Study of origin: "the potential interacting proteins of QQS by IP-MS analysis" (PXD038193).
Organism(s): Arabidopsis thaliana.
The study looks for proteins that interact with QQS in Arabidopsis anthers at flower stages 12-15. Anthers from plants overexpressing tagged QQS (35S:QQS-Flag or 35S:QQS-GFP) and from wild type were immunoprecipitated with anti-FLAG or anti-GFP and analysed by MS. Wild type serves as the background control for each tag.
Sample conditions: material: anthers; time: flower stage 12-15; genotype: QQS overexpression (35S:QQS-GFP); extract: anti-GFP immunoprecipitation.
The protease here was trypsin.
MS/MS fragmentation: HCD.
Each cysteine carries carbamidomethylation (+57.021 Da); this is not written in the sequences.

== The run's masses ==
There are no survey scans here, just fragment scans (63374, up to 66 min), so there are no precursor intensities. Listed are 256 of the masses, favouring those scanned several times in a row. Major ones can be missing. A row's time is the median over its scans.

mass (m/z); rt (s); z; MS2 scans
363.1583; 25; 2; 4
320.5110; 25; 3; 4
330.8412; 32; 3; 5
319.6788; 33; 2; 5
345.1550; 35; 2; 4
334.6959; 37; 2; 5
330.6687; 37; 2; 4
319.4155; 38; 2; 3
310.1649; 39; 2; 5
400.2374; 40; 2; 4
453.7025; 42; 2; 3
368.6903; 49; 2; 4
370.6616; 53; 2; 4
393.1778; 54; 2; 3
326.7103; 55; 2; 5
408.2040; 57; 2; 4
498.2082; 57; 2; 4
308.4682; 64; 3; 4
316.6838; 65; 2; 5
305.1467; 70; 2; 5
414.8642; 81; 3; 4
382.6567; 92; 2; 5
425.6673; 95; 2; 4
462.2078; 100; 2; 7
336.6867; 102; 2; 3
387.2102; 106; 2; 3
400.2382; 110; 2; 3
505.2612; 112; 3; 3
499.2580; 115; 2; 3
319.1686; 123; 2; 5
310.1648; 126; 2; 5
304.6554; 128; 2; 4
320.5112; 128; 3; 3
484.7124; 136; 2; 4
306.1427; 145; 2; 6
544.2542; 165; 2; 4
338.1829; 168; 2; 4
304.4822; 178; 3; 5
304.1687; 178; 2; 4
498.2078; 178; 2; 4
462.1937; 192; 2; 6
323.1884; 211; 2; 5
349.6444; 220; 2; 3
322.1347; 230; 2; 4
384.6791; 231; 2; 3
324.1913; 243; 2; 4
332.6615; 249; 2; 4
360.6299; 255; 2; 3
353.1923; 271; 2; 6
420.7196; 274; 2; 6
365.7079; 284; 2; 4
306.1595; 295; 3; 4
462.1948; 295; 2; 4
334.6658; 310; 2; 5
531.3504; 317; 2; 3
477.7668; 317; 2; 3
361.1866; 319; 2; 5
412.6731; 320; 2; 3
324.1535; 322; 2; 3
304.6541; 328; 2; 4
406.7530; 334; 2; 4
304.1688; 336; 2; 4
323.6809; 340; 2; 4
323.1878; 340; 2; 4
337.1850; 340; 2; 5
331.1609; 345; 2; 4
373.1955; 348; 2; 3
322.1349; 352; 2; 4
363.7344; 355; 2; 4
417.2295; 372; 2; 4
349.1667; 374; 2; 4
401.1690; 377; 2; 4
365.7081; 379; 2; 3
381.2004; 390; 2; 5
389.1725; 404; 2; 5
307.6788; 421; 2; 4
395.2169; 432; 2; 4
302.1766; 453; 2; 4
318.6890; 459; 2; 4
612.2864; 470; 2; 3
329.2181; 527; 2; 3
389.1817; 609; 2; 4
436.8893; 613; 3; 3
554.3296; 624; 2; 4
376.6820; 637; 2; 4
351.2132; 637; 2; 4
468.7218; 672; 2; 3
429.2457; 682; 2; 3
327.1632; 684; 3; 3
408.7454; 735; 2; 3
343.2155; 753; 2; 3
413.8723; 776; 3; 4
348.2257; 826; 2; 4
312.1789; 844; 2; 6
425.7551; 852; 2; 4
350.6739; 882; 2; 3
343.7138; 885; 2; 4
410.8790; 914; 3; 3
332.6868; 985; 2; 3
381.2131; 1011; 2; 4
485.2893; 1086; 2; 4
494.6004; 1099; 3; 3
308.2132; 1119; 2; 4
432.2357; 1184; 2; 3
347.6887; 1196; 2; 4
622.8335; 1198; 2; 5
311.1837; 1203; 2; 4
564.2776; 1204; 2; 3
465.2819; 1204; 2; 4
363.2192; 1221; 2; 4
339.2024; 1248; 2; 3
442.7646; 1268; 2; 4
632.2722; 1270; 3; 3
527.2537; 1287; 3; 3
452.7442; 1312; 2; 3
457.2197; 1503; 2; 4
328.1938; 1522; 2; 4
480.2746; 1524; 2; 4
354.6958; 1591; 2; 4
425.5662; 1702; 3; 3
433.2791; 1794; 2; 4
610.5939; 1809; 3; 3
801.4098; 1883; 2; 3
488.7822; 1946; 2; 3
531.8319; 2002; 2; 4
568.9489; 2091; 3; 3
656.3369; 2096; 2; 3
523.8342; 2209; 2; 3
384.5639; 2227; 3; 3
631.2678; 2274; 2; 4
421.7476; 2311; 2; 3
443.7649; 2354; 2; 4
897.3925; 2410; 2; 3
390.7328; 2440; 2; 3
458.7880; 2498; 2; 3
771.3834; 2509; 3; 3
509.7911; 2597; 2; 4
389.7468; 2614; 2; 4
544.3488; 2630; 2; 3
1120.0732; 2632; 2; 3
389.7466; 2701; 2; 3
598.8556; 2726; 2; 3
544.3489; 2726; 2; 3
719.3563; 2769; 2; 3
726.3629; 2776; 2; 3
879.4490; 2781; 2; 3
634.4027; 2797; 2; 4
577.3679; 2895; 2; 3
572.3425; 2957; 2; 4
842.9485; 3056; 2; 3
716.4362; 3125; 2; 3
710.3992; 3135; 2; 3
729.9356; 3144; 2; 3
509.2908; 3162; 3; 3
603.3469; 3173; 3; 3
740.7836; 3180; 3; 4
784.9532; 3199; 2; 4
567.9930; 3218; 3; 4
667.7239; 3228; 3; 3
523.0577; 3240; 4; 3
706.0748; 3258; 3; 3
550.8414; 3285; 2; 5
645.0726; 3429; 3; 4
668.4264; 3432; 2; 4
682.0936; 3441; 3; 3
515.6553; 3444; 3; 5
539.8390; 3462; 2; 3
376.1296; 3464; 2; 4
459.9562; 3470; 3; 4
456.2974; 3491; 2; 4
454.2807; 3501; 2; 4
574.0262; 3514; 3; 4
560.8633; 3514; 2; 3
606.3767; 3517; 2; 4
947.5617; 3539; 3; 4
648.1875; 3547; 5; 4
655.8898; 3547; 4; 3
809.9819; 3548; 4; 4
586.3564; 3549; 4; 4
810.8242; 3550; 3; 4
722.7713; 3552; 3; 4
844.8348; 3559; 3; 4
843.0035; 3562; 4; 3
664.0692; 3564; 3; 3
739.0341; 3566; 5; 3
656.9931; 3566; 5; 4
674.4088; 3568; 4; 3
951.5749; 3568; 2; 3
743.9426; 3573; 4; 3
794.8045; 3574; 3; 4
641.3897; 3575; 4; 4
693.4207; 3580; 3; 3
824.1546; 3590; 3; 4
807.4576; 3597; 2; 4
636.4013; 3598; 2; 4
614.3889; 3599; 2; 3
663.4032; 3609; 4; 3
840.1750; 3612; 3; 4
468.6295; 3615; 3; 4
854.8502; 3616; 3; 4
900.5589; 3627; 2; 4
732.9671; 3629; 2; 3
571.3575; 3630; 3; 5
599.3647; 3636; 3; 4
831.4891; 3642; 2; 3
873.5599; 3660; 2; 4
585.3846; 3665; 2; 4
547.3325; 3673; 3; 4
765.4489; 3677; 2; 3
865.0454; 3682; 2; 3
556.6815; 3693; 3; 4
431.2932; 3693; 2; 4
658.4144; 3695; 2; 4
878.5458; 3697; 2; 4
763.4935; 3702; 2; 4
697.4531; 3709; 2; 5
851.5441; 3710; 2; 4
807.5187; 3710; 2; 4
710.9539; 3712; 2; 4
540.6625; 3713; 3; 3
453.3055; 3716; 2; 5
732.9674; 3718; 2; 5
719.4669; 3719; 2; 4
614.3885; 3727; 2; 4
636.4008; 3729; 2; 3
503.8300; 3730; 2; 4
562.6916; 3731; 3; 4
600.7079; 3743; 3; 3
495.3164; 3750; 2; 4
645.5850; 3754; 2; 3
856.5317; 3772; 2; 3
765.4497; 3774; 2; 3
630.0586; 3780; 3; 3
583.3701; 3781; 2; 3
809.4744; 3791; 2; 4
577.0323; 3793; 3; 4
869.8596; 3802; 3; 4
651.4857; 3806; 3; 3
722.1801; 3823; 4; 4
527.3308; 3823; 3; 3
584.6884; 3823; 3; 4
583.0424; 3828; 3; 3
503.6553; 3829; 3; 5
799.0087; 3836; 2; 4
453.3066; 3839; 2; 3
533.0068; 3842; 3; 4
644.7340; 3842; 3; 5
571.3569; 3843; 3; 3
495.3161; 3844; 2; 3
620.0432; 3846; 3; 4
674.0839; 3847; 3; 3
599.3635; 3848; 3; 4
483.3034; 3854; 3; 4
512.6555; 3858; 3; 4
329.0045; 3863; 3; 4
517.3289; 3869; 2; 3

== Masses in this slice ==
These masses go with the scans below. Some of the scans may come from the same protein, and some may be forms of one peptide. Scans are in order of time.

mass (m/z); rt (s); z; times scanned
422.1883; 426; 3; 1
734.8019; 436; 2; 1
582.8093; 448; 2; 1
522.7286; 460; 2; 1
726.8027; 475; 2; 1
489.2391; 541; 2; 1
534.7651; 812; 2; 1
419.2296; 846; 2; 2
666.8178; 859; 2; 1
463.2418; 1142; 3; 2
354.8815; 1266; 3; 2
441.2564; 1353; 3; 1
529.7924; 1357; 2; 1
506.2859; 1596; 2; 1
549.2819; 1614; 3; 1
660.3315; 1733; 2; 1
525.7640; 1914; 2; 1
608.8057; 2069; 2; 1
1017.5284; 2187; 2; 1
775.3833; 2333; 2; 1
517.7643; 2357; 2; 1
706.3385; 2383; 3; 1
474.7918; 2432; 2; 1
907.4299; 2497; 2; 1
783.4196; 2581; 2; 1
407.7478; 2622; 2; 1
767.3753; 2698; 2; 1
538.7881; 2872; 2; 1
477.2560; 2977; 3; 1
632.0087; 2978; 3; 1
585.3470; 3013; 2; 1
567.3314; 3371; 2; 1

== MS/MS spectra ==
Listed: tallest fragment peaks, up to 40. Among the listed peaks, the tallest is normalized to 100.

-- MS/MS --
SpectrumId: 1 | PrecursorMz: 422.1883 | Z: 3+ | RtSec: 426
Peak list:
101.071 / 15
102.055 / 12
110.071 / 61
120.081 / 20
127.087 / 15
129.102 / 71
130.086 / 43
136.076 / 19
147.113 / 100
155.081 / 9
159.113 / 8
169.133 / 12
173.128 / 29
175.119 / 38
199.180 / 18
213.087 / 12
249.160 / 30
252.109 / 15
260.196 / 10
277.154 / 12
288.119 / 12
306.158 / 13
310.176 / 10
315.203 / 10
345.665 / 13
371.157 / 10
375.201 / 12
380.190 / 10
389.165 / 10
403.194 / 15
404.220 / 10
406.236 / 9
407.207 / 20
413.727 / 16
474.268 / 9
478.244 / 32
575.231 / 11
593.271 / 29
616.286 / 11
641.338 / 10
Peak assignments:
175.119,y1 +R
306.158,y2 +M
407.207,y3 +T
478.244,y4 +A
593.271,y5 +D
345.665,y6²⁺ +P
252.109,b2 +NH
389.165,b3 +H
575.231,b5 +EG
288.119,b5²⁺
371.157,b3-H2O
102.055,imm(E)
110.071,imm(H)
Potential peptides: {"NHHEGPDATMR": "99%"}
Source protein: DExH-box ATP-dependent RNA helicase DExH12 (BRR2A, Q9SYP1)

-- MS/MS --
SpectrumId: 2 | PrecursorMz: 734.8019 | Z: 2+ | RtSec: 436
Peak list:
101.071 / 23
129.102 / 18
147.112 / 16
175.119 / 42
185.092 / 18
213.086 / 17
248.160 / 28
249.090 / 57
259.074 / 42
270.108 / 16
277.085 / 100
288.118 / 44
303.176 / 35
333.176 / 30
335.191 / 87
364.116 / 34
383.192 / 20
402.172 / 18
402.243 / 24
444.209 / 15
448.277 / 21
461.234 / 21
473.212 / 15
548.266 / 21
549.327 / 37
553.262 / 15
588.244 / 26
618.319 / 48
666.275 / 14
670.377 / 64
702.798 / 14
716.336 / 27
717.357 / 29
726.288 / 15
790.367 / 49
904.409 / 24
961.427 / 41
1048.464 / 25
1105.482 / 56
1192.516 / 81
Peak assignments:
175.119,y1 +R
303.176,y2 +Q
402.243,y3 +V
618.319,y5 +SE
790.367,y7 +GD
904.409,y8 +N
961.427,y9 +G
1048.464,y10 +S
1105.482,y11 +G
1192.516,y12 +S
277.085,b2 +M[Oxidation]E
364.116,b3 +S
588.244,y12-NH3²⁺
213.086,b2-CH4SO
259.074,b2-H2O
249.090,a2
702.798,precursor-CH4SO²⁺
726.288,precursor-NH3²⁺
444.209,int. SEVQ
101.071,imm(Q)
Potential peptides: {"M[Oxidation]ESGSGNGDSEVQR": "99%"}
Source protein: hypothetical protein (AT9943_LOCUS19623, A0A7G2FBV7) (or a close relative)

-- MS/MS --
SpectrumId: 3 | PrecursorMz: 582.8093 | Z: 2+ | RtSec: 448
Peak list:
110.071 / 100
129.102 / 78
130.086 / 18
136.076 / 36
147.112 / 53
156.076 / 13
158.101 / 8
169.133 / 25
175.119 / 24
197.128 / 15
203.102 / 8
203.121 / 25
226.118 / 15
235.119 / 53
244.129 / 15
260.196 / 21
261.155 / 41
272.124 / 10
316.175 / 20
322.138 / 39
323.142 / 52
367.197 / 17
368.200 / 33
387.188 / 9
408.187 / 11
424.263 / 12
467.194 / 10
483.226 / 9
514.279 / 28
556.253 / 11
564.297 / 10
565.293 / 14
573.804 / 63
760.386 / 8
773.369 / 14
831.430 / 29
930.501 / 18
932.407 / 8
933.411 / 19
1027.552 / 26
Peak assignments:
147.112,y1 +K
261.155,y2 +N
760.386,y7
831.430,y8 +A
930.501,y9 +V
1027.552,y10 +P
514.279,y10²⁺
235.119,b2 +HP
129.102,y1-H2O
130.086,y1-NH3
244.129,y2-NH3
316.175,b3-H2O
773.369,b8-H2O
387.188,b8-H2O²⁺
573.804,precursor-H2O²⁺
169.133,int. PV-CO
197.128,int. PV
110.071,imm(H)
Potential peptides: {"HPVAGNQSINK": "99%"}
Source protein: Uncharacterized protein F12B17_10 (F12B17_10, Q9LXB6)

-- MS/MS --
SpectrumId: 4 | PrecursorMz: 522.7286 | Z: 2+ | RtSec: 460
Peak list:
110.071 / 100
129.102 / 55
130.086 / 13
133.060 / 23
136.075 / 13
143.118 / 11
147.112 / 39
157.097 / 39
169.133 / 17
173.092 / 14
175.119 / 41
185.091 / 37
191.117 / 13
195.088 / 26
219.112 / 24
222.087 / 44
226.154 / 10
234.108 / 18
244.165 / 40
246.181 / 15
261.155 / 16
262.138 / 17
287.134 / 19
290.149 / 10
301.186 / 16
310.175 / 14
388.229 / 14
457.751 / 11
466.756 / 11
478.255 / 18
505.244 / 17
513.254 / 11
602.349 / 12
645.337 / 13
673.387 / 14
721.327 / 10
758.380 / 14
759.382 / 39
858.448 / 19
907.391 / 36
Peak assignments:
175.119,y1 +R
388.229,y3 +NV
721.327,y6 +SMD
907.391,y8 +GE
195.088,b2 +HG
110.071,imm(H)
Potential peptides: {"HGESMDNVR": "99%"}
Source protein: 6-phosphofructo-2-kinase/fructose-2,6-bisphosphatase (FKFBP, Q9MB58)

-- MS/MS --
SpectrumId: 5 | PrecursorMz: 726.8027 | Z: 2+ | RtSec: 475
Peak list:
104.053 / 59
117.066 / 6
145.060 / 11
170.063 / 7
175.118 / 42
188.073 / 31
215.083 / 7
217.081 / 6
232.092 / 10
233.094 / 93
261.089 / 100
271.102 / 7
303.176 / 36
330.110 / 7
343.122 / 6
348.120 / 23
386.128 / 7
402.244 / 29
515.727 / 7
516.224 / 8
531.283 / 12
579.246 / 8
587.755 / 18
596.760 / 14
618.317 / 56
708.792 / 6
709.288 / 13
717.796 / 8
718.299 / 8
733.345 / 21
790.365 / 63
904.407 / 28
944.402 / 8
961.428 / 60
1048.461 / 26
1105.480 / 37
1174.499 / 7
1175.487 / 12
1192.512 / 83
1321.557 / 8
Relative to scan 2, this peptide measures about 16.00 Da lighter. Recurring here: scan 2's y3, y5, y7, y8, y9, y10, y11 and y12. Shifted by that mass: that scan's b2 to 261.089, b3 to 348.120.
Peak assignments:
175.118,y1 +R
303.176,y2 +Q
402.244,y3 +V
531.283,y4 +E
618.317,y5 +S
733.345,y6 +D
790.365,y7 +G
904.407,y8 +N
961.428,y9 +G
1048.461,y10 +S
1105.480,y11 +G
1192.512,y12 +S
596.760,y12²⁺
1321.557,y13 +E
261.089,b2 +ME
348.120,b3 +S
944.402,y9-NH3
515.727,y10-H2O²⁺
516.224,y10-NH3²⁺
1174.499,y12-H2O
1175.487,y12-NH3
587.755,y12-H2O²⁺
330.110,b3-H2O
233.094,a2
717.796,precursor-H2O²⁺
117.066,int. SG-CO
145.060,int. SG
217.081,int. ES
232.092,int. SGS
104.053,imm(M)
718.299,precursor-H2O²⁺ iso1
Potential peptides: {"MESGSGNGDSEVQR": "99%"}
Source protein: hypothetical protein (AT9943_LOCUS19623, A0A7G2FBV7) (or a close relative)

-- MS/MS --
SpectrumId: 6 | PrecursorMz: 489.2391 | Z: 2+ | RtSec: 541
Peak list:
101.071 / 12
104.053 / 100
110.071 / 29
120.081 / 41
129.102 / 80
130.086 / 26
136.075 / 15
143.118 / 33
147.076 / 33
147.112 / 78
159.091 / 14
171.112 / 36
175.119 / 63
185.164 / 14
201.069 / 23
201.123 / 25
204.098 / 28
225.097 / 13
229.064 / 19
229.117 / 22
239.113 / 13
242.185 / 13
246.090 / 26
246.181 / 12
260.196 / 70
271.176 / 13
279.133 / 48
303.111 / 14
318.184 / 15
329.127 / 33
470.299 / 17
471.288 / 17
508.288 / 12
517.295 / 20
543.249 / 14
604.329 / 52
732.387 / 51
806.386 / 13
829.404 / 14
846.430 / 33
Peak assignments:
147.112,y1 +K
260.196,y2 +L
517.295,y5 +GAE
604.329,y6 +S
732.387,y8 +GA
846.430,y9 +N
246.090,b2 +MN
303.111,b3 +G
129.102,y1-H2O
130.086,y1-NH3
242.185,y2-H2O
829.404,y9-NH3
229.064,b2-NH3
104.053,imm(M)
Potential peptides: {"MNGASGAELK": "99%"}
Source protein: hypothetical protein (AT9943_LOCUS19623, A0A7G2FBV7) (or a close relative)

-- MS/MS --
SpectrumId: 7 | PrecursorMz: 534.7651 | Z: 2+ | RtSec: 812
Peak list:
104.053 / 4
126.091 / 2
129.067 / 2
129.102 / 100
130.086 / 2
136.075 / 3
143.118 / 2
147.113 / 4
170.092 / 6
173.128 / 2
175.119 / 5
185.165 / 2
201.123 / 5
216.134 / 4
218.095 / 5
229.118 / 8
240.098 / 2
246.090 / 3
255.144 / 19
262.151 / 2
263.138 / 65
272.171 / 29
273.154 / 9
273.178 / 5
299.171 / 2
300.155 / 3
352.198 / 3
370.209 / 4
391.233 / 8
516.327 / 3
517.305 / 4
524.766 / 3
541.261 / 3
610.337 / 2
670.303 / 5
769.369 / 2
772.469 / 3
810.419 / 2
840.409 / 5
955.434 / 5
Peak assignments:
147.113,y1 +K
541.261,y5
670.303,y6 +E
769.369,y7 +V
840.409,y8 +A
955.434,y9 +D
229.118,b2 +ID
300.155,b3 +A
129.102,y1-H2O
130.086,y1-NH3
216.134,y2-H2O
273.154,y3-H2O
201.123,a2
136.075,imm(Y)
Potential peptides: {"IDAVESYGSK": "99%"}
Source protein: Vacuolar sorting protein 39 (VPS39, Q8L5Y0)

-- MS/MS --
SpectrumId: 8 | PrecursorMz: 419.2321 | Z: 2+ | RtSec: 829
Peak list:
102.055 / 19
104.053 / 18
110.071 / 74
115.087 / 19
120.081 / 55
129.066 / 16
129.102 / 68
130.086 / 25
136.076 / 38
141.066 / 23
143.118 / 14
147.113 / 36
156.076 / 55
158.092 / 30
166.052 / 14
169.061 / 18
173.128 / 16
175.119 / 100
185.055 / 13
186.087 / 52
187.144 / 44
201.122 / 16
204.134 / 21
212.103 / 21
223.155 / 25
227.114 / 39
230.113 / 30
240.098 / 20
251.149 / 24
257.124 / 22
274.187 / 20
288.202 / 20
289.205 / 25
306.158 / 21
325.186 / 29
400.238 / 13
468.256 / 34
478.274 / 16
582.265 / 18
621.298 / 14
Peak assignments:
156.076,y1 +H
227.114,y2 +A
468.256,y4 +LQ
186.087,b2 +AN
257.124,b3 +A
169.061,b2-NH3
240.098,b3-NH3
158.092,a2
110.071,imm(H)
Potential peptides: {"ANALLQAH": "98%"}
Source protein: DExH-box ATP-dependent RNA helicase DExH12 (BRR2A, Q9SYP1)

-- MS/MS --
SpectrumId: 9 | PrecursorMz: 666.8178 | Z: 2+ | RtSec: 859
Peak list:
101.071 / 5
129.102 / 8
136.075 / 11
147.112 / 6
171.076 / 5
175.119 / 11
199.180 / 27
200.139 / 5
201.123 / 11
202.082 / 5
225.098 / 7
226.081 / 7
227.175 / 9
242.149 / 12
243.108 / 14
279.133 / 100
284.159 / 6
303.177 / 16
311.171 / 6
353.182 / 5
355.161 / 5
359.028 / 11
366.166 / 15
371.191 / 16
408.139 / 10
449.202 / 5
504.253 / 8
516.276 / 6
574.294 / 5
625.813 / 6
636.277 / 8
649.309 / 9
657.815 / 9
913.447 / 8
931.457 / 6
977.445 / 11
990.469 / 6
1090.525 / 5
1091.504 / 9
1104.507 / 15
Peak assignments:
175.119,y1 +R
303.177,y2 +Q
636.277,y5 +AM[Oxidation]D
977.445,y9
1090.525,y10 +I
243.108,b2 +QN
913.447,y9-CH4SO
225.098,b2-H2O
226.081,b2-NH3
101.071,a1
657.815,precursor-H2O²⁺
Potential peptides: {"QNIGGNLAM[Oxidation]DQR": "90%"}
Source protein: DExH-box ATP-dependent RNA helicase DExH12 (BRR2A, Q9SYP1)

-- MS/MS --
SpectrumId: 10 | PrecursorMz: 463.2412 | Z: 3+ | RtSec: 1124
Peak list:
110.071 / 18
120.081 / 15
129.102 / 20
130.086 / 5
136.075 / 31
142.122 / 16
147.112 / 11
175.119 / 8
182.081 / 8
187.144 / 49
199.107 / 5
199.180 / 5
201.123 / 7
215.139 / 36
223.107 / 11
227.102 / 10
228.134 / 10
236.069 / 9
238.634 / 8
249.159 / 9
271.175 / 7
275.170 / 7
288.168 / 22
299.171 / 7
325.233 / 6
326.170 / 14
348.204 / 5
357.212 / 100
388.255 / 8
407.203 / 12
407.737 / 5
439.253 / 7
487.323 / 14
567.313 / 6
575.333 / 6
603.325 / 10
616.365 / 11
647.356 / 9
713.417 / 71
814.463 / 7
Peak assignments:
182.081,y1 +Y
407.203,b3 +SYR
603.325,b5 +PV
223.107,a2
575.333,a5
110.071,imm(H)
136.075,imm(Y)
Potential peptides: {"SYRPVPLHQQY": "45%", "GIQAVDNDVESLK": "5%"}
More than one peptide fits the precursor and some of the fragments.
Source protein: DExH-box ATP-dependent RNA helicase DExH12 (BRR2A, Q9SYP1), if the peptide is right

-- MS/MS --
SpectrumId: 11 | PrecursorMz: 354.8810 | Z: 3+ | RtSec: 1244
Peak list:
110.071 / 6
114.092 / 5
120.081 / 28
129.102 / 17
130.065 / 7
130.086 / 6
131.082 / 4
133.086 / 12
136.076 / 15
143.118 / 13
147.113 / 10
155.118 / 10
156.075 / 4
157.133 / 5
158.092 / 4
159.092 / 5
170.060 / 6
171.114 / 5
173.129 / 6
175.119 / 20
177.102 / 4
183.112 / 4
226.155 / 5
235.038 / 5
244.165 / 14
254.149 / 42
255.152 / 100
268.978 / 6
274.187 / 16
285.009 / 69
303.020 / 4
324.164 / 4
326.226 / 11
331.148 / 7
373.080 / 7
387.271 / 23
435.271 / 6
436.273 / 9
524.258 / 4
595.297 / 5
Peak assignments:
175.119,y1 +R
274.187,y2 +V
387.271,y3 +I
158.092,y1-NH3
136.076,imm(Y)
Potential peptides: {"LKDYGVIVR": "90%"}
Source protein: DExH-box ATP-dependent RNA helicase DExH12 (BRR2A, Q9SYP1)

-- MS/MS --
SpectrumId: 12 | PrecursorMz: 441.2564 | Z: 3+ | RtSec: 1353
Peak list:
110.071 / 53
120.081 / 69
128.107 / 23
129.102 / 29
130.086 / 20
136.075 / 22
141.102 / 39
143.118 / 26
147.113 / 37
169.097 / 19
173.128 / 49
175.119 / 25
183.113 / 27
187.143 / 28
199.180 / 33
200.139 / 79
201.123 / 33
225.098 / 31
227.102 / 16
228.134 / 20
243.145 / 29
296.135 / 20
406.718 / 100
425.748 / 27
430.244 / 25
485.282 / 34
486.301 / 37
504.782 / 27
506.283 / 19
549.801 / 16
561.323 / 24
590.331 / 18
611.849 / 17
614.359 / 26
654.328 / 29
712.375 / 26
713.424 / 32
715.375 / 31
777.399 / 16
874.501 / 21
Peak assignments:
175.119,y1 +R
486.301,y4 +PIT
614.359,y5 +Q
713.424,y6 +V
425.748,y7²⁺ +H
504.782,y9²⁺ +SA
561.323,y10²⁺ +L
611.849,y11²⁺ +T
201.123,b2 +VT
183.113,b2-H2O
173.128,a2
296.135,int. SAH
110.071,imm(H)
Potential peptides: {"VTLSAHVQPITR": "99%"}
Source protein: DExH-box ATP-dependent RNA helicase DExH12 (BRR2A, Q9SYP1)

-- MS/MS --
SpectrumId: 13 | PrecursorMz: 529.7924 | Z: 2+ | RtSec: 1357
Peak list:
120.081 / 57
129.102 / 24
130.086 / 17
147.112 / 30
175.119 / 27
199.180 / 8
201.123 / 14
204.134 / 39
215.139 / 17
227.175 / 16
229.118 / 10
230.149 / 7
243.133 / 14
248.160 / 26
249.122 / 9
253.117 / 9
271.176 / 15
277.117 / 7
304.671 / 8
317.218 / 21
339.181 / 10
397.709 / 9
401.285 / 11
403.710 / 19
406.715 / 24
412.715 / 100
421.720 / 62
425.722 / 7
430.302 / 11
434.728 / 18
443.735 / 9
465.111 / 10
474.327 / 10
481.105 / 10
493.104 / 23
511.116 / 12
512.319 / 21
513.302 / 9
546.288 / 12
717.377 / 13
Peak assignments:
147.112,y1 +K
248.160,y2 +T
717.377,y7
243.133,b2 +EL
129.102,y1-H2O
130.086,y1-NH3
230.149,y2-H2O
215.139,a2
Potential peptides: {"ELVGPDLSTK": "90%"}
Source protein: Bifunctional UDP-glucose 4-epimerase and UDP-xylose 4-epimerase 3 (UGE3, Q8LDN8)

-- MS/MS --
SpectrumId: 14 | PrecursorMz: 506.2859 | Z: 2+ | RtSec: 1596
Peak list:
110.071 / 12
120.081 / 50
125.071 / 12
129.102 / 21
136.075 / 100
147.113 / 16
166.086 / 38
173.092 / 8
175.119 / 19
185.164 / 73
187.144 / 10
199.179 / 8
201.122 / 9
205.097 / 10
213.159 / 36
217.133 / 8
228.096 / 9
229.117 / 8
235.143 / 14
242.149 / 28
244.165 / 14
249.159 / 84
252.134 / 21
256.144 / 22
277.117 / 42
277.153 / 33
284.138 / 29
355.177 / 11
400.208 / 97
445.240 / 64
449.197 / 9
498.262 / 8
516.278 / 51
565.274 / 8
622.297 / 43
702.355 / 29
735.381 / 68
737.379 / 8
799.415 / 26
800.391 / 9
Peak assignments:
147.113,y1 +K
445.240,y5
516.278,y6 +A
702.355,y7 +W
799.415,y8 +P
400.208,y8²⁺
213.159,b2 +IV
129.102,y1-H2O
498.262,y6-H2O
185.164,a2
355.177,int. PWA
Potential peptides: {"IVPWAPGGSK": "99%"}
Source protein: NADH dehydrogenase [ubiquinone] 1 beta subcomplex subunit 9 (CIB22, Q945M1)

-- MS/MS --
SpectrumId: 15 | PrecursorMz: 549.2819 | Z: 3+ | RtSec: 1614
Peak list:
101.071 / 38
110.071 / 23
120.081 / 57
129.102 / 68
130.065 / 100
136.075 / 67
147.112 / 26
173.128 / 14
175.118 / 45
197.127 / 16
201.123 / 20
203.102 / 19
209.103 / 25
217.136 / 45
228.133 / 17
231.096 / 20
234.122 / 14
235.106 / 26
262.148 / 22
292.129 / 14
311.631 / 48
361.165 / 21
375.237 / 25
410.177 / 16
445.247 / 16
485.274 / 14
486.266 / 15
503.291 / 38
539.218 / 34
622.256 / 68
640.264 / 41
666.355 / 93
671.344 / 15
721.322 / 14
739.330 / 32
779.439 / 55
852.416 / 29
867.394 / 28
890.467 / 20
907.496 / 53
Peak assignments:
175.118,y1 +R
262.148,y2 +S
375.237,y3 +L
503.291,y4 +Q
666.355,y5 +Y
779.439,y6 +L
907.496,y7 +Q
209.103,b2 +HA
410.177,b4 +SN
539.218,b5 +E
640.264,b6 +T
739.330,b7 +V
867.394,b8 +Q
486.266,y4-NH3
890.467,y7-NH3
445.247,y7-H2O²⁺
622.256,b6-H2O
311.631,b6-H2O²⁺
721.322,b7-H2O
361.165,b7-H2O²⁺
173.128,int. TV-CO
201.123,int. TV
203.102,int. ET-CO
228.133,int. VQ
231.096,int. ET
292.129,int. YQ
101.071,imm(Q)
110.071,imm(H)
136.075,imm(Y)
Potential peptides: {"HASNETVQLYQLSR": "99%"}
Source protein: Mitochondrial pyruvate carrier 1 (MPC1, Q949R9)

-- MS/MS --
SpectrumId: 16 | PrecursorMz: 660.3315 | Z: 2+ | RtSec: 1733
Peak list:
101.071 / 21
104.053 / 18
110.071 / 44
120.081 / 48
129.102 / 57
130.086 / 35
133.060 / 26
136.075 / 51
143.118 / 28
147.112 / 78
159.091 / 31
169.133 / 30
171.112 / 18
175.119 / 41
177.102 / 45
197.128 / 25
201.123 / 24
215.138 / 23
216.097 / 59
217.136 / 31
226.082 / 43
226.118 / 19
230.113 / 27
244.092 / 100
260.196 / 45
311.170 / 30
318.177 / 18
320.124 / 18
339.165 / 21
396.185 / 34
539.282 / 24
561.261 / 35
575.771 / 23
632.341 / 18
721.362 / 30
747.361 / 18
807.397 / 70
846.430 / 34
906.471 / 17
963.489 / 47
Peak assignments:
147.112,y1 +K
318.177,y3 +NG
561.261,y5 +DQ
807.397,y7 +FV
906.471,y8 +V
963.489,y9 +G
244.092,b2 +EN
129.102,y1-H2O
130.086,y1-NH3
226.082,b2-H2O
339.165,b3-H2O
396.185,b4-H2O
216.097,a2
143.118,int. IG-CO
171.112,int. IG
101.071,imm(Q)
120.081,imm(F)
Potential peptides: {"ENIGVFVDQNGK": "99%"}
Source protein: Vacuolar sorting protein 39 (VPS39, Q8L5Y0)

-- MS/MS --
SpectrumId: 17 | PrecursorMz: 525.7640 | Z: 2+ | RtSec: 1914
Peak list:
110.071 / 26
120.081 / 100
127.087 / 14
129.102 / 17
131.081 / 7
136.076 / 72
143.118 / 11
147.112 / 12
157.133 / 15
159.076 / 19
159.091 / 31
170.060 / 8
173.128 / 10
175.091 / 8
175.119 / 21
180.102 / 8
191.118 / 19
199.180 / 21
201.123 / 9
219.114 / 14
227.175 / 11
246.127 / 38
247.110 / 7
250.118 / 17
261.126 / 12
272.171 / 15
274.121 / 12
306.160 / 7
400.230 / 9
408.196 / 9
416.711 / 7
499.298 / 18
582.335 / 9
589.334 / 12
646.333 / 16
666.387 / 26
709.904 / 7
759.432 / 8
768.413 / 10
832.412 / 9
Peak assignments:
175.119,y1 +R
272.171,y2 +P
400.230,y3 +Q
499.298,y4 +V
646.333,y5 +M[Oxidation]
832.412,y6 +W
416.711,y6²⁺
219.114,b2 +FA
582.335,y5-CH4SO
768.413,y6-CH4SO
408.196,y6-NH3²⁺
191.118,a2
120.081,imm(F)
159.091,imm(W)
Potential peptides: {"FAWM[Oxidation]VQPR": "99%"}
Source protein: Mitochondrial pyruvate carrier 1 (MPC1, Q949R9)

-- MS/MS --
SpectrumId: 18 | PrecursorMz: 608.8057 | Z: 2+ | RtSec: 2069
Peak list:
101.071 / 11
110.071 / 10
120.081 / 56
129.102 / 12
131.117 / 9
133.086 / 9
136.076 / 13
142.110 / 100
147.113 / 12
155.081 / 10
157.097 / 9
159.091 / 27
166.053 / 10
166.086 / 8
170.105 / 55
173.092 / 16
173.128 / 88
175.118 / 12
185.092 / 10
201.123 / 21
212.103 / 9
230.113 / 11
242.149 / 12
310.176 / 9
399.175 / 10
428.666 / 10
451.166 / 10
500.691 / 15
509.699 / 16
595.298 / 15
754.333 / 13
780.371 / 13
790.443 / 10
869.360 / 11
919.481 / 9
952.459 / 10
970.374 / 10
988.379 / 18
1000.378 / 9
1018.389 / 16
Peak assignments:
166.086,y1 +F
399.175,b3 +HFN
595.298,b5 +PV
952.459,b8 +QTQ
101.071,imm(Q)
110.071,imm(H)
120.081,imm(F)
Potential peptides: {"HFNPVQTQVF": "45%", "TREYM[Oxidation]PLYK": "5%"}
More than one peptide fits the precursor and some of the fragments.
Source protein: DExH-box ATP-dependent RNA helicase DExH12 (BRR2A, Q9SYP1) (or a close relative), if the peptide is right

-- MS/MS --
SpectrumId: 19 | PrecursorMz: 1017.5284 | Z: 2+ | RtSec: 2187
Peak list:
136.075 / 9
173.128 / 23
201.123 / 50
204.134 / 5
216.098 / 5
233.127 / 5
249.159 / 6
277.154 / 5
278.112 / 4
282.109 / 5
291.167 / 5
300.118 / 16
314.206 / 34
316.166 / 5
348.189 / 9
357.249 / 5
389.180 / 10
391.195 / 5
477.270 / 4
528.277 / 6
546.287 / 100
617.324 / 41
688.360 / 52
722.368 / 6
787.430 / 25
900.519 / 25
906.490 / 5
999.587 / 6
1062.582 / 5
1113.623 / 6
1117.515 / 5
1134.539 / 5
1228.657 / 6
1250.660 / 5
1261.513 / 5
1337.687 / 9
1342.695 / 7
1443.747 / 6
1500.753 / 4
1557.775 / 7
Peak assignments:
204.134,y2 +GK
291.167,y3 +S
348.189,y4 +G
546.287,y6 +PT
617.324,y7 +A
688.360,y8 +A
787.430,y9 +V
900.519,y10 +L
999.587,y11 +V
1113.623,y12 +N
1228.657,y13 +D
1342.695,y14 +N
1443.747,y15 +T
722.368,y15²⁺
1557.775,y16 +N
201.123,b2 +TV
314.206,b3 +L
477.270,b4 +Y
1134.539,b10
528.277,y6-H2O
1117.515,b10-NH3
173.128,a2
216.098,int. NT
249.159,int. LY-CO
277.154,int. LY
278.112,int. YN
391.195,int. LYN
136.075,imm(Y)
Potential peptides: {"TVLYNTNDNVLVAAPTGSGK": "99%"}
Source protein: DExH-box ATP-dependent RNA helicase DExH12 (BRR2A, Q9SYP1)

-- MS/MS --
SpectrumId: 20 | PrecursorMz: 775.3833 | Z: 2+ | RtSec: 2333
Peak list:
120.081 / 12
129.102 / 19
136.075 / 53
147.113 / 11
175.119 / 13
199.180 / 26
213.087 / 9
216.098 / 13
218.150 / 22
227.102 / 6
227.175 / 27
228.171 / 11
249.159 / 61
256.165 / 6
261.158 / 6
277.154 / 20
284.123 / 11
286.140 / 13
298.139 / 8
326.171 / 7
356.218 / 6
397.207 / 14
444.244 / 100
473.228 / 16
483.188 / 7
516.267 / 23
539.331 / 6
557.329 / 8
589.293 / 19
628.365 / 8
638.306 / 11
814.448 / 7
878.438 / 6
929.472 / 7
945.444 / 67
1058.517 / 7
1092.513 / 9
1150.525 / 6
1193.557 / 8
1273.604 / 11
Peak assignments:
147.113,y1 +K
218.150,y2 +A
444.244,y4 +PE
557.329,y5 +I
628.365,y6 +A
814.448,y7 +W
929.472,y8 +D
1058.517,y9 +E
1273.604,y11 +SQ
277.154,b2 +YL
129.102,y1-H2O
249.159,a2
216.098,int. SQ
227.102,int. PE
298.139,int. PEA
136.075,imm(Y)
Potential peptides: {"YLSQEDWAIPEAK": "99%"}
Source protein: FHA domain-containing protein FHA2 (FHA2, Q9SFV2)
Likely also present: LLETFPCVPSTER (2+), giving y1 175.119, b2 227.175, b3 356.218, y5 589.293, y8 945.444, y9 1092.513, y10 1193.557

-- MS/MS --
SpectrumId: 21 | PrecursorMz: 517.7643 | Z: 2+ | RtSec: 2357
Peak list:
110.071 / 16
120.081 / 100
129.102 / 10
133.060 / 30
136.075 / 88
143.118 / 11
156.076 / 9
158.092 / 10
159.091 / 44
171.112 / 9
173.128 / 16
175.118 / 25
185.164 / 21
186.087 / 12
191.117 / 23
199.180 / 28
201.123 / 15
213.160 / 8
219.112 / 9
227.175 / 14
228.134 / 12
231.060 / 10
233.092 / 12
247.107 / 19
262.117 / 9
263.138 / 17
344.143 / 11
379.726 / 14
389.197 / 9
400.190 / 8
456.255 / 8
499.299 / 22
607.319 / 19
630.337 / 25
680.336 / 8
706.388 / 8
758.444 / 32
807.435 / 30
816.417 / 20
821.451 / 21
Against scan 17, this peptide measures about 16.00 Da lighter. Shared peaks include that scan's b2, y1 and y4. Moved by the same mass: scan 17's y5 to 630.337, y6 to 816.417.
Peak assignments:
175.118,y1 +R
499.299,y4 +VQP
630.337,y5 +M
816.417,y6 +W
219.112,b2 +FA
158.092,y1-NH3
191.117,a2
120.081,imm(F)
159.091,imm(W)
Potential peptides: {"FAWMVQPR": "99%"}
Source protein: Mitochondrial pyruvate carrier 1 (MPC1, Q949R9)

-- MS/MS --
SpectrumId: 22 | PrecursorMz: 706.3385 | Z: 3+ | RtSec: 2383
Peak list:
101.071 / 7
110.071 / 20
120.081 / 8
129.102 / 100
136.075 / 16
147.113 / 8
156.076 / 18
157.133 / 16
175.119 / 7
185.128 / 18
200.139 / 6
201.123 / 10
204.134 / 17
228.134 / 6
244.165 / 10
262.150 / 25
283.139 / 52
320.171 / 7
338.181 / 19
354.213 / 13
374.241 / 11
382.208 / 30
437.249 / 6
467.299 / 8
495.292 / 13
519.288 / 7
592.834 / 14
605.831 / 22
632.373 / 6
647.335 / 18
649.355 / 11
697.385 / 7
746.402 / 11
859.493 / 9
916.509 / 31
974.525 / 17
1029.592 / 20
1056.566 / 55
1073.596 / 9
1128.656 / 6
Peak assignments: no assignments
Potential peptides: unknown

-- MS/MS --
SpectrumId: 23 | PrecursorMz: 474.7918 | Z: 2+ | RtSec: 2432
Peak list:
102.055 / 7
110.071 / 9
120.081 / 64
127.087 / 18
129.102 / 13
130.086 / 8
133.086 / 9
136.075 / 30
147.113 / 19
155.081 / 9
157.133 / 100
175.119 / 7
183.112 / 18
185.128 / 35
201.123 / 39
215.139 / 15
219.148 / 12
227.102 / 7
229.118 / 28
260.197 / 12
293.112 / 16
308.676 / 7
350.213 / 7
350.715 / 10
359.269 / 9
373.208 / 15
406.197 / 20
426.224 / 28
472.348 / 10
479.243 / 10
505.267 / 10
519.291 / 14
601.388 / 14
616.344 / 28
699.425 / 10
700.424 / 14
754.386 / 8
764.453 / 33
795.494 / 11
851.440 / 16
Peak assignments:
147.113,y1 +K
260.197,y2 +L
359.269,y3 +V
472.348,y4 +I
601.388,y5 +E
764.453,y6 +Y
185.128,b2 +AL
129.102,y1-H2O
130.086,y1-NH3
157.133,a2
406.197,int. LYE
505.267,int. YEIV
102.055,imm(E)
136.075,imm(Y)
Potential peptides: {"ALYEIVLK": "99%"}
Source protein: DExH-box ATP-dependent RNA helicase DExH12 (BRR2A, Q9SYP1)

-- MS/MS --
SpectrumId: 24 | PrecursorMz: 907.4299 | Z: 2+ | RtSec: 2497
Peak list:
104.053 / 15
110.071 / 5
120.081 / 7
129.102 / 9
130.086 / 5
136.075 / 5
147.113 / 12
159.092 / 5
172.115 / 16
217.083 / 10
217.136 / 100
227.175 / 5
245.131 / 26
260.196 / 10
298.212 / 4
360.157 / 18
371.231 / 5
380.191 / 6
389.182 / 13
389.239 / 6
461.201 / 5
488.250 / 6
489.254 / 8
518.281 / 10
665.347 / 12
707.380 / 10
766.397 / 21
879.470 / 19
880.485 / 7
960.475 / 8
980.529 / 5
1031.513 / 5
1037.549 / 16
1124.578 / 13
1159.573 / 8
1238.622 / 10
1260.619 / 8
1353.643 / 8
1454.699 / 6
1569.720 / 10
Peak assignments:
147.113,y1 +K
260.196,y2 +L
389.239,y3 +E
518.281,y4 +E
665.347,y5 +F
766.397,y6 +T
879.470,y7 +I
980.529,y8 +T
1037.549,y9 +G
1124.578,y10 +S
1238.622,y11 +N
1353.643,y12 +D
1454.699,y13 +T
1569.720,y14 +D
245.131,b2 +MI
360.157,b3 +D
461.201,b4 +T
129.102,y1-H2O
130.086,y1-NH3
371.231,y3-H2O
217.136,a2
217.083,int. DT
104.053,imm(M)
120.081,imm(F)
Potential peptides: {"MIDTDNSGTITFEELK": "99%"}
Source protein: Calcium-dependent protein kinase 4 (CPK4, Q38869) (or a close relative)

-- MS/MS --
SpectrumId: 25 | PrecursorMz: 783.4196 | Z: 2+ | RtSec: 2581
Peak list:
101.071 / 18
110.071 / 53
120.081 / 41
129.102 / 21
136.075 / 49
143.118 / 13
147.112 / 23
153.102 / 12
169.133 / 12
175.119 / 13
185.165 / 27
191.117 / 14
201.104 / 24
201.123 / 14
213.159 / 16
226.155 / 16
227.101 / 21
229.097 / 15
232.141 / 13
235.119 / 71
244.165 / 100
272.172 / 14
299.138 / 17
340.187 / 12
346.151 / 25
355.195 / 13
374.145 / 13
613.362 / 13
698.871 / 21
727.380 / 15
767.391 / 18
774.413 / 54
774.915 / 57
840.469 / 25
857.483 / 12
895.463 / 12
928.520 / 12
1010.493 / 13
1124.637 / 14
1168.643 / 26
Peak assignments:
147.112,y1 +K
244.165,y2 +P
613.362,y6
235.119,b2 +HP
1010.493,b9
129.102,y1-H2O
226.155,y2-H2O
355.195,y3-NH3
346.151,b3-H2O
774.413,precursor-H2O²⁺
201.123,int. SL
227.101,int. PE
340.187,int. PEL
101.071,imm(Q)
110.071,imm(H)
120.081,imm(F)
774.915,precursor-H2O²⁺ iso1
Potential peptides: {"HPELFESLGIAQPK": "90%"}
Source protein: hypothetical protein (AT9943_LOCUS19623, A0A7G2FBV7) (or a close relative)

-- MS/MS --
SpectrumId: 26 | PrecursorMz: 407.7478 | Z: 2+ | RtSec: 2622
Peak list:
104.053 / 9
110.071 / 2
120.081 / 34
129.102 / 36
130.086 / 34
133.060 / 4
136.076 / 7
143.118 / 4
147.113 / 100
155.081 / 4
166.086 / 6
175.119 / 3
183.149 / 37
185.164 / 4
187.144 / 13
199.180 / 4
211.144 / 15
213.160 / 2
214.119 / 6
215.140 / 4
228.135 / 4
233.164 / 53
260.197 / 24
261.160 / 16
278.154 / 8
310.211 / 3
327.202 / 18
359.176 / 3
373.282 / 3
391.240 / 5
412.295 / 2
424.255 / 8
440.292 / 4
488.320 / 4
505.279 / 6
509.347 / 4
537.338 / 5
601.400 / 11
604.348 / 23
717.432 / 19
Peak assignments:
147.113,y1 +K
278.154,y2 +M
391.240,y3 +L
505.279,y4 +N
604.348,y5 +V
717.432,y6 +L
211.144,b2 +PL
310.211,b3 +V
424.255,b4 +N
537.338,b5 +L
129.102,y1-H2O
130.086,y1-NH3
183.149,a2
509.347,a5
185.164,int. LV-CO
213.160,int. LV
214.119,int. VN
228.135,int. NL
327.202,int. LVN
359.176,int. NLM
104.053,imm(M)
Potential peptides: {"PLVNLMK": "99%"}
Source protein: hypothetical protein (AT9943_LOCUS19623, A0A7G2FBV7) (or a close relative)

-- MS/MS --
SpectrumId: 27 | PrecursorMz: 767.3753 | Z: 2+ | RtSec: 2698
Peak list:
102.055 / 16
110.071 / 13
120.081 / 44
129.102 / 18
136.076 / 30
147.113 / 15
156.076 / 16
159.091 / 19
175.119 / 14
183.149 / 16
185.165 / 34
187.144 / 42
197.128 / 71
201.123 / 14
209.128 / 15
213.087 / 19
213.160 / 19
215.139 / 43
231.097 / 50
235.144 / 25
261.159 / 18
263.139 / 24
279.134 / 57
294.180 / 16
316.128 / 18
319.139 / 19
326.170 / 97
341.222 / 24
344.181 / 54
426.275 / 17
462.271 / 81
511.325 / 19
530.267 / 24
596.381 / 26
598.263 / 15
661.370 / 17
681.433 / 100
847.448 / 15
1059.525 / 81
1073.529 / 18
Peak assignments:
147.113,y1 +K
294.180,y2 +F
462.271,y4 +PA
661.370,y6 +AQ
847.448,y7 +W
1059.525,y9 +PD
530.267,y9²⁺
215.139,b2 +IT
344.181,b3 +E
129.102,y1-H2O
197.128,b2-H2O
326.170,b3-H2O
187.144,a2
213.087,int. PD
231.097,int. TE
598.263,int. PDWAQ
102.055,imm(E)
120.081,imm(F)
159.091,imm(W)
Potential peptides: {"ITEMPDWAQPAFK": "99%"}
Source protein: DExH-box ATP-dependent RNA helicase DExH12 (BRR2A, Q9SYP1)

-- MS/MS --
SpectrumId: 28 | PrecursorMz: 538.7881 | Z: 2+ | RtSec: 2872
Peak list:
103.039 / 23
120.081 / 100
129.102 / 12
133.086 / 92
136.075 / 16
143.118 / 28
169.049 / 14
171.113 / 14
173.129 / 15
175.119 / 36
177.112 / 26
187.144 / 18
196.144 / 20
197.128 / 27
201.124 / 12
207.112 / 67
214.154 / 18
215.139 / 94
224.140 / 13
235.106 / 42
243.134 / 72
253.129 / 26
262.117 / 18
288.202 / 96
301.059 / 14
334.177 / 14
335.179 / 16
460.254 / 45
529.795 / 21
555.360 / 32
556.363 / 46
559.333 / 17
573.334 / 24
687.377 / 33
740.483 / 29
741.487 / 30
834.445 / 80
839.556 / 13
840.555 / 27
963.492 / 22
Peak assignments:
175.119,y1 +R
288.202,y2 +L
460.254,y4 +GD
573.334,y5 +L
687.377,y6 +N
834.445,y7 +F
963.492,y8 +E
243.134,b2 +LE
215.139,a2
143.118,int. LG-CO
171.113,int. LG
262.117,int. FN
120.081,imm(F)
Potential peptides: {"LEFNLGDLR": "99%"}
Source protein: Bifunctional UDP-glucose 4-epimerase and UDP-xylose 4-epimerase 3 (UGE3, Q8LDN8)

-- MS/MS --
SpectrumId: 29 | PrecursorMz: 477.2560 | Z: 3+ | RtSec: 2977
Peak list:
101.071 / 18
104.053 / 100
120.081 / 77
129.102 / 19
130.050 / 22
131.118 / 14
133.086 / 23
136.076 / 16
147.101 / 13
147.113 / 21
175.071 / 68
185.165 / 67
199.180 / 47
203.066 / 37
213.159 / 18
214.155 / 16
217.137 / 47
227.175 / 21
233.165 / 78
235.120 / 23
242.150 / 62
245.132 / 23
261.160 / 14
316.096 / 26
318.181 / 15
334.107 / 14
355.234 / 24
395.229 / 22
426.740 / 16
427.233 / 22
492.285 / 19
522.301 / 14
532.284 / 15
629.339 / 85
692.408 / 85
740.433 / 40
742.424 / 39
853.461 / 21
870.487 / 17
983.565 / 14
Peak assignments:
147.113,y1 +K
395.229,y3 +FT
532.284,y4 +H
629.339,y5 +P
742.424,y6 +L
870.487,y7 +Q
983.565,y8 +L
492.285,y8²⁺
203.066,b2 +DS
334.107,b3 +M
129.102,y1-H2O
853.461,y7-NH3
426.740,y7-H2O²⁺
427.233,y7-NH3²⁺
316.096,b3-H2O
175.071,a2
199.180,int. LL-CO
214.155,int. LQ-CO
217.137,int. ML-CO
227.175,int. LL
235.120,int. PH
242.150,int. LQ
245.132,int. ML
355.234,int. LLQ
101.071,imm(Q)
104.053,imm(M)
120.081,imm(F)
Potential peptides: {"DSMLLQLPHFTK": "99%"}
Source protein: DExH-box ATP-dependent RNA helicase DExH12 (BRR2A, Q9SYP1) (or a close relative)

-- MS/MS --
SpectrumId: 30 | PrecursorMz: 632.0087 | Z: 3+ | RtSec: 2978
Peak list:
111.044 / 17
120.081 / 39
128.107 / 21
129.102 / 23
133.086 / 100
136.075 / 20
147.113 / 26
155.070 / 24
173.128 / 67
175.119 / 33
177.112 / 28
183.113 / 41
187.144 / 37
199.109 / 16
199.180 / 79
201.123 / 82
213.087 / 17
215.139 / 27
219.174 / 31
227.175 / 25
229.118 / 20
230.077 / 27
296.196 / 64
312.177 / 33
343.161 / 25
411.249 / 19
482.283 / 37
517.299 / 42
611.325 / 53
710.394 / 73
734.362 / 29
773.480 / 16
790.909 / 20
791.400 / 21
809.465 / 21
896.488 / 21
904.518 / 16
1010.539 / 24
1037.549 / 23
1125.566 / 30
Peak assignments:
175.119,y1 +R
312.177,y2 +H
411.249,y3 +V
482.283,y4 +A
611.325,y5 +E
710.394,y6 +V
809.465,y7 +V
896.488,y8 +S
1010.539,y9 +N
1125.566,y10 +D
734.362,y13²⁺ +DNL
790.909,y14²⁺ +I
201.123,b2 +VT
183.113,b2-H2O
296.196,b3-H2O
173.128,a2
187.144,int. TI-CO
199.180,int. II-CO
215.139,int. TI
227.175,int. II
229.118,int. ID
230.077,int. DN
343.161,int. IDN
Potential peptides: {"VTIIDNLDNSVVEAVHR": "99%"}
Source protein: Bifunctional UDP-glucose 4-epimerase and UDP-xylose 4-epimerase 3 (UGE3, Q8LDN8)

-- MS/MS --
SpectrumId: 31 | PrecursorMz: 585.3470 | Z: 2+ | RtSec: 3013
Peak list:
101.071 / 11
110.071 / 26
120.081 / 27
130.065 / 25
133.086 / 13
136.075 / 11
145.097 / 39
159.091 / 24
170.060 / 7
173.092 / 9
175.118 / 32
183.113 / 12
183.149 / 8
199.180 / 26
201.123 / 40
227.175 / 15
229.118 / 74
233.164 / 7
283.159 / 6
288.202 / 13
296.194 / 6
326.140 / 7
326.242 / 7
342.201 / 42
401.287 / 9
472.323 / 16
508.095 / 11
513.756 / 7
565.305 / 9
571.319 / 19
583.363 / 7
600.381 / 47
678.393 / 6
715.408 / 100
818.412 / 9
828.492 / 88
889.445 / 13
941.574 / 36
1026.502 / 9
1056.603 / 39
Peak assignments:
175.118,y1 +R
288.202,y2 +L
401.287,y3 +L
472.323,y4 +A
600.381,y5 +Q
715.408,y6 +D
828.492,y7 +L
941.574,y8 +I
1056.603,y9 +D
229.118,b2 +ID
342.201,b3 +I
201.123,a2
199.180,int. IL-CO
227.175,int. IL
101.071,imm(Q)
Potential peptides: {"IDILDQALLR": "99%"}
Source protein: hypothetical protein (AT9943_LOCUS19623, A0A7G2FBV7) (or a close relative)

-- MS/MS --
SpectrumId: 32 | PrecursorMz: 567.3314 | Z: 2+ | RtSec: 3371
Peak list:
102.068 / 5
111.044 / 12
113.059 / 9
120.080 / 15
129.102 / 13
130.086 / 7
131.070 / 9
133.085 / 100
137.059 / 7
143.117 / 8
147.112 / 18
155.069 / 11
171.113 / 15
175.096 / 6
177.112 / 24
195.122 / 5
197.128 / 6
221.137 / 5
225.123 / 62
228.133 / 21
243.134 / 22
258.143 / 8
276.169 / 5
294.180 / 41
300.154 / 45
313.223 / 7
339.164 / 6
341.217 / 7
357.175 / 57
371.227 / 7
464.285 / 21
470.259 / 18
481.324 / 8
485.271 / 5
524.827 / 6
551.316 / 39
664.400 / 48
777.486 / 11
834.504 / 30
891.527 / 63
Peak assignments:
147.112,y1 +K
294.180,y2 +F
664.400,y5 +KEL
777.486,y6 +L
834.504,y7 +G
891.527,y8 +G
243.134,b2 +EI
300.154,b3 +G
357.175,b4 +G
470.259,b5 +L
129.102,y1-H2O
130.086,y1-NH3
276.169,y2-H2O
225.123,b2-H2O
339.164,b4-H2O
485.271,b9-H2O²⁺
143.117,int. IG-CO
171.113,int. IG
228.133,int. IGG
258.143,int. KE
341.217,int. IGGL
371.227,int. LKE
120.080,imm(F)
Potential peptides: {"EIGGLKELFK": "99%"}
Source protein: Calcium-dependent protein kinase 4 (CPK4, Q38869) (or a close relative)

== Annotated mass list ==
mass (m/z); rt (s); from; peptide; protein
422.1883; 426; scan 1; NHHEGPDATMR; BRR2A
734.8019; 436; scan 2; M[Oxidation]ESGSGNGDSEVQR; hypothetical protein (A0A7G2FBV7) (or a close relative)
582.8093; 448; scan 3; HPVAGNQSINK; Uncharacterized protein F12B17_10 (Q9LXB6)
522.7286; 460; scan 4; HGESMDNVR; FKFBP
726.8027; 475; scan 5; MESGSGNGDSEVQR; hypothetical protein (A0A7G2FBV7) (or a close relative)
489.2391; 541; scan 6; MNGASGAELK; hypothetical protein (A0A7G2FBV7) (or a close relative)
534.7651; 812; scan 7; IDAVESYGSK; VPS39
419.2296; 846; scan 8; ANALLQAH; BRR2A
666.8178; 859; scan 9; QNIGGNLAM[Oxidation]DQR; BRR2A
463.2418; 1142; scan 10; SYRPVPLHQQY (only a guess); BRR2A, if the peptide is right
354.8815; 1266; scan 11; LKDYGVIVR; BRR2A
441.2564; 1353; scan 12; VTLSAHVQPITR; BRR2A
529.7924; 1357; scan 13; ELVGPDLSTK; UGE3
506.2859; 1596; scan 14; IVPWAPGGSK; CIB22
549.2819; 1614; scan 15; HASNETVQLYQLSR; MPC1
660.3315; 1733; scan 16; ENIGVFVDQNGK; VPS39
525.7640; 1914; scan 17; FAWM[Oxidation]VQPR; MPC1
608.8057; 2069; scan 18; HFNPVQTQVF (only a guess); BRR2A (or a close relative), if the peptide is right
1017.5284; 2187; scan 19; TVLYNTNDNVLVAAPTGSGK; BRR2A
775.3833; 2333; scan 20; YLSQEDWAIPEAK; FHA2
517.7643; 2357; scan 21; FAWMVQPR; MPC1
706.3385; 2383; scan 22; not assigned; -
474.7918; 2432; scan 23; ALYEIVLK; BRR2A
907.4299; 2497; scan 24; MIDTDNSGTITFEELK; CPK4 (or a close relative)
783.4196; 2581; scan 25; HPELFESLGIAQPK; hypothetical protein (A0A7G2FBV7) (or a close relative)
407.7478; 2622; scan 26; PLVNLMK; hypothetical protein (A0A7G2FBV7) (or a close relative)
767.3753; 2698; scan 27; ITEMPDWAQPAFK; BRR2A
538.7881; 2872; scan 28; LEFNLGDLR; UGE3
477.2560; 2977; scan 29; DSMLLQLPHFTK; BRR2A (or a close relative)
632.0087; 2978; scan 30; VTIIDNLDNSVVEAVHR; UGE3
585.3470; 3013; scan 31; IDILDQALLR; hypothetical protein (A0A7G2FBV7) (or a close relative)
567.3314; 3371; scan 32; EIGGLKELFK; CPK4 (or a close relative)

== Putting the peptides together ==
- Scans 1, 8, 9, 11, 12, 19, 23, 27 and 29: 9 peptides of DExH-box ATP-dependent RNA helicase DExH12 (BRR2A, Q9SYP1). These scans cover residues 488-500, 583-591, 1118-1125, 1208-1219, 1360-1379, 1390-1400, 1918-1925, 1929-1940 and 1984-1995 of its 2171 residues. 1 of the peptides could also come from a close relative. Scans 10 and 18 may belong here too.
- Scans 2, 5, 6, 25, 26 and 31: 5 peptides of hypothetical protein (AT9943_LOCUS19623, A0A7G2FBV7). These scans cover residues 145-151, 162-175, 250-263, 290-299 and 343-352 of its 620 residues. Each could also come from a close relative.
- Scans 7 and 16: 2 peptides of Vacuolar sorting protein 39 (VPS39, Q8L5Y0). These scans cover residues 19-28 and 210-221 of its 1000 residues.
- Scans 13, 28 and 30: 3 peptides of Bifunctional UDP-glucose 4-epimerase and UDP-xylose 4-epimerase 3 (UGE3, Q8LDN8). These scans cover residues 33-49 and 52-70 of its 351 residues.
- Scans 15, 17 and 21: 2 peptides of Mitochondrial pyruvate carrier 1 (MPC1, Q949R9). These scans cover residues 63-70 and 78-91 of its 110 residues.
- Scans 24 and 32: 2 peptides of Calcium-dependent protein kinase 4 (CPK4, Q38869). These scans cover residues 327-352 of its 501 residues. Each could also come from a close relative.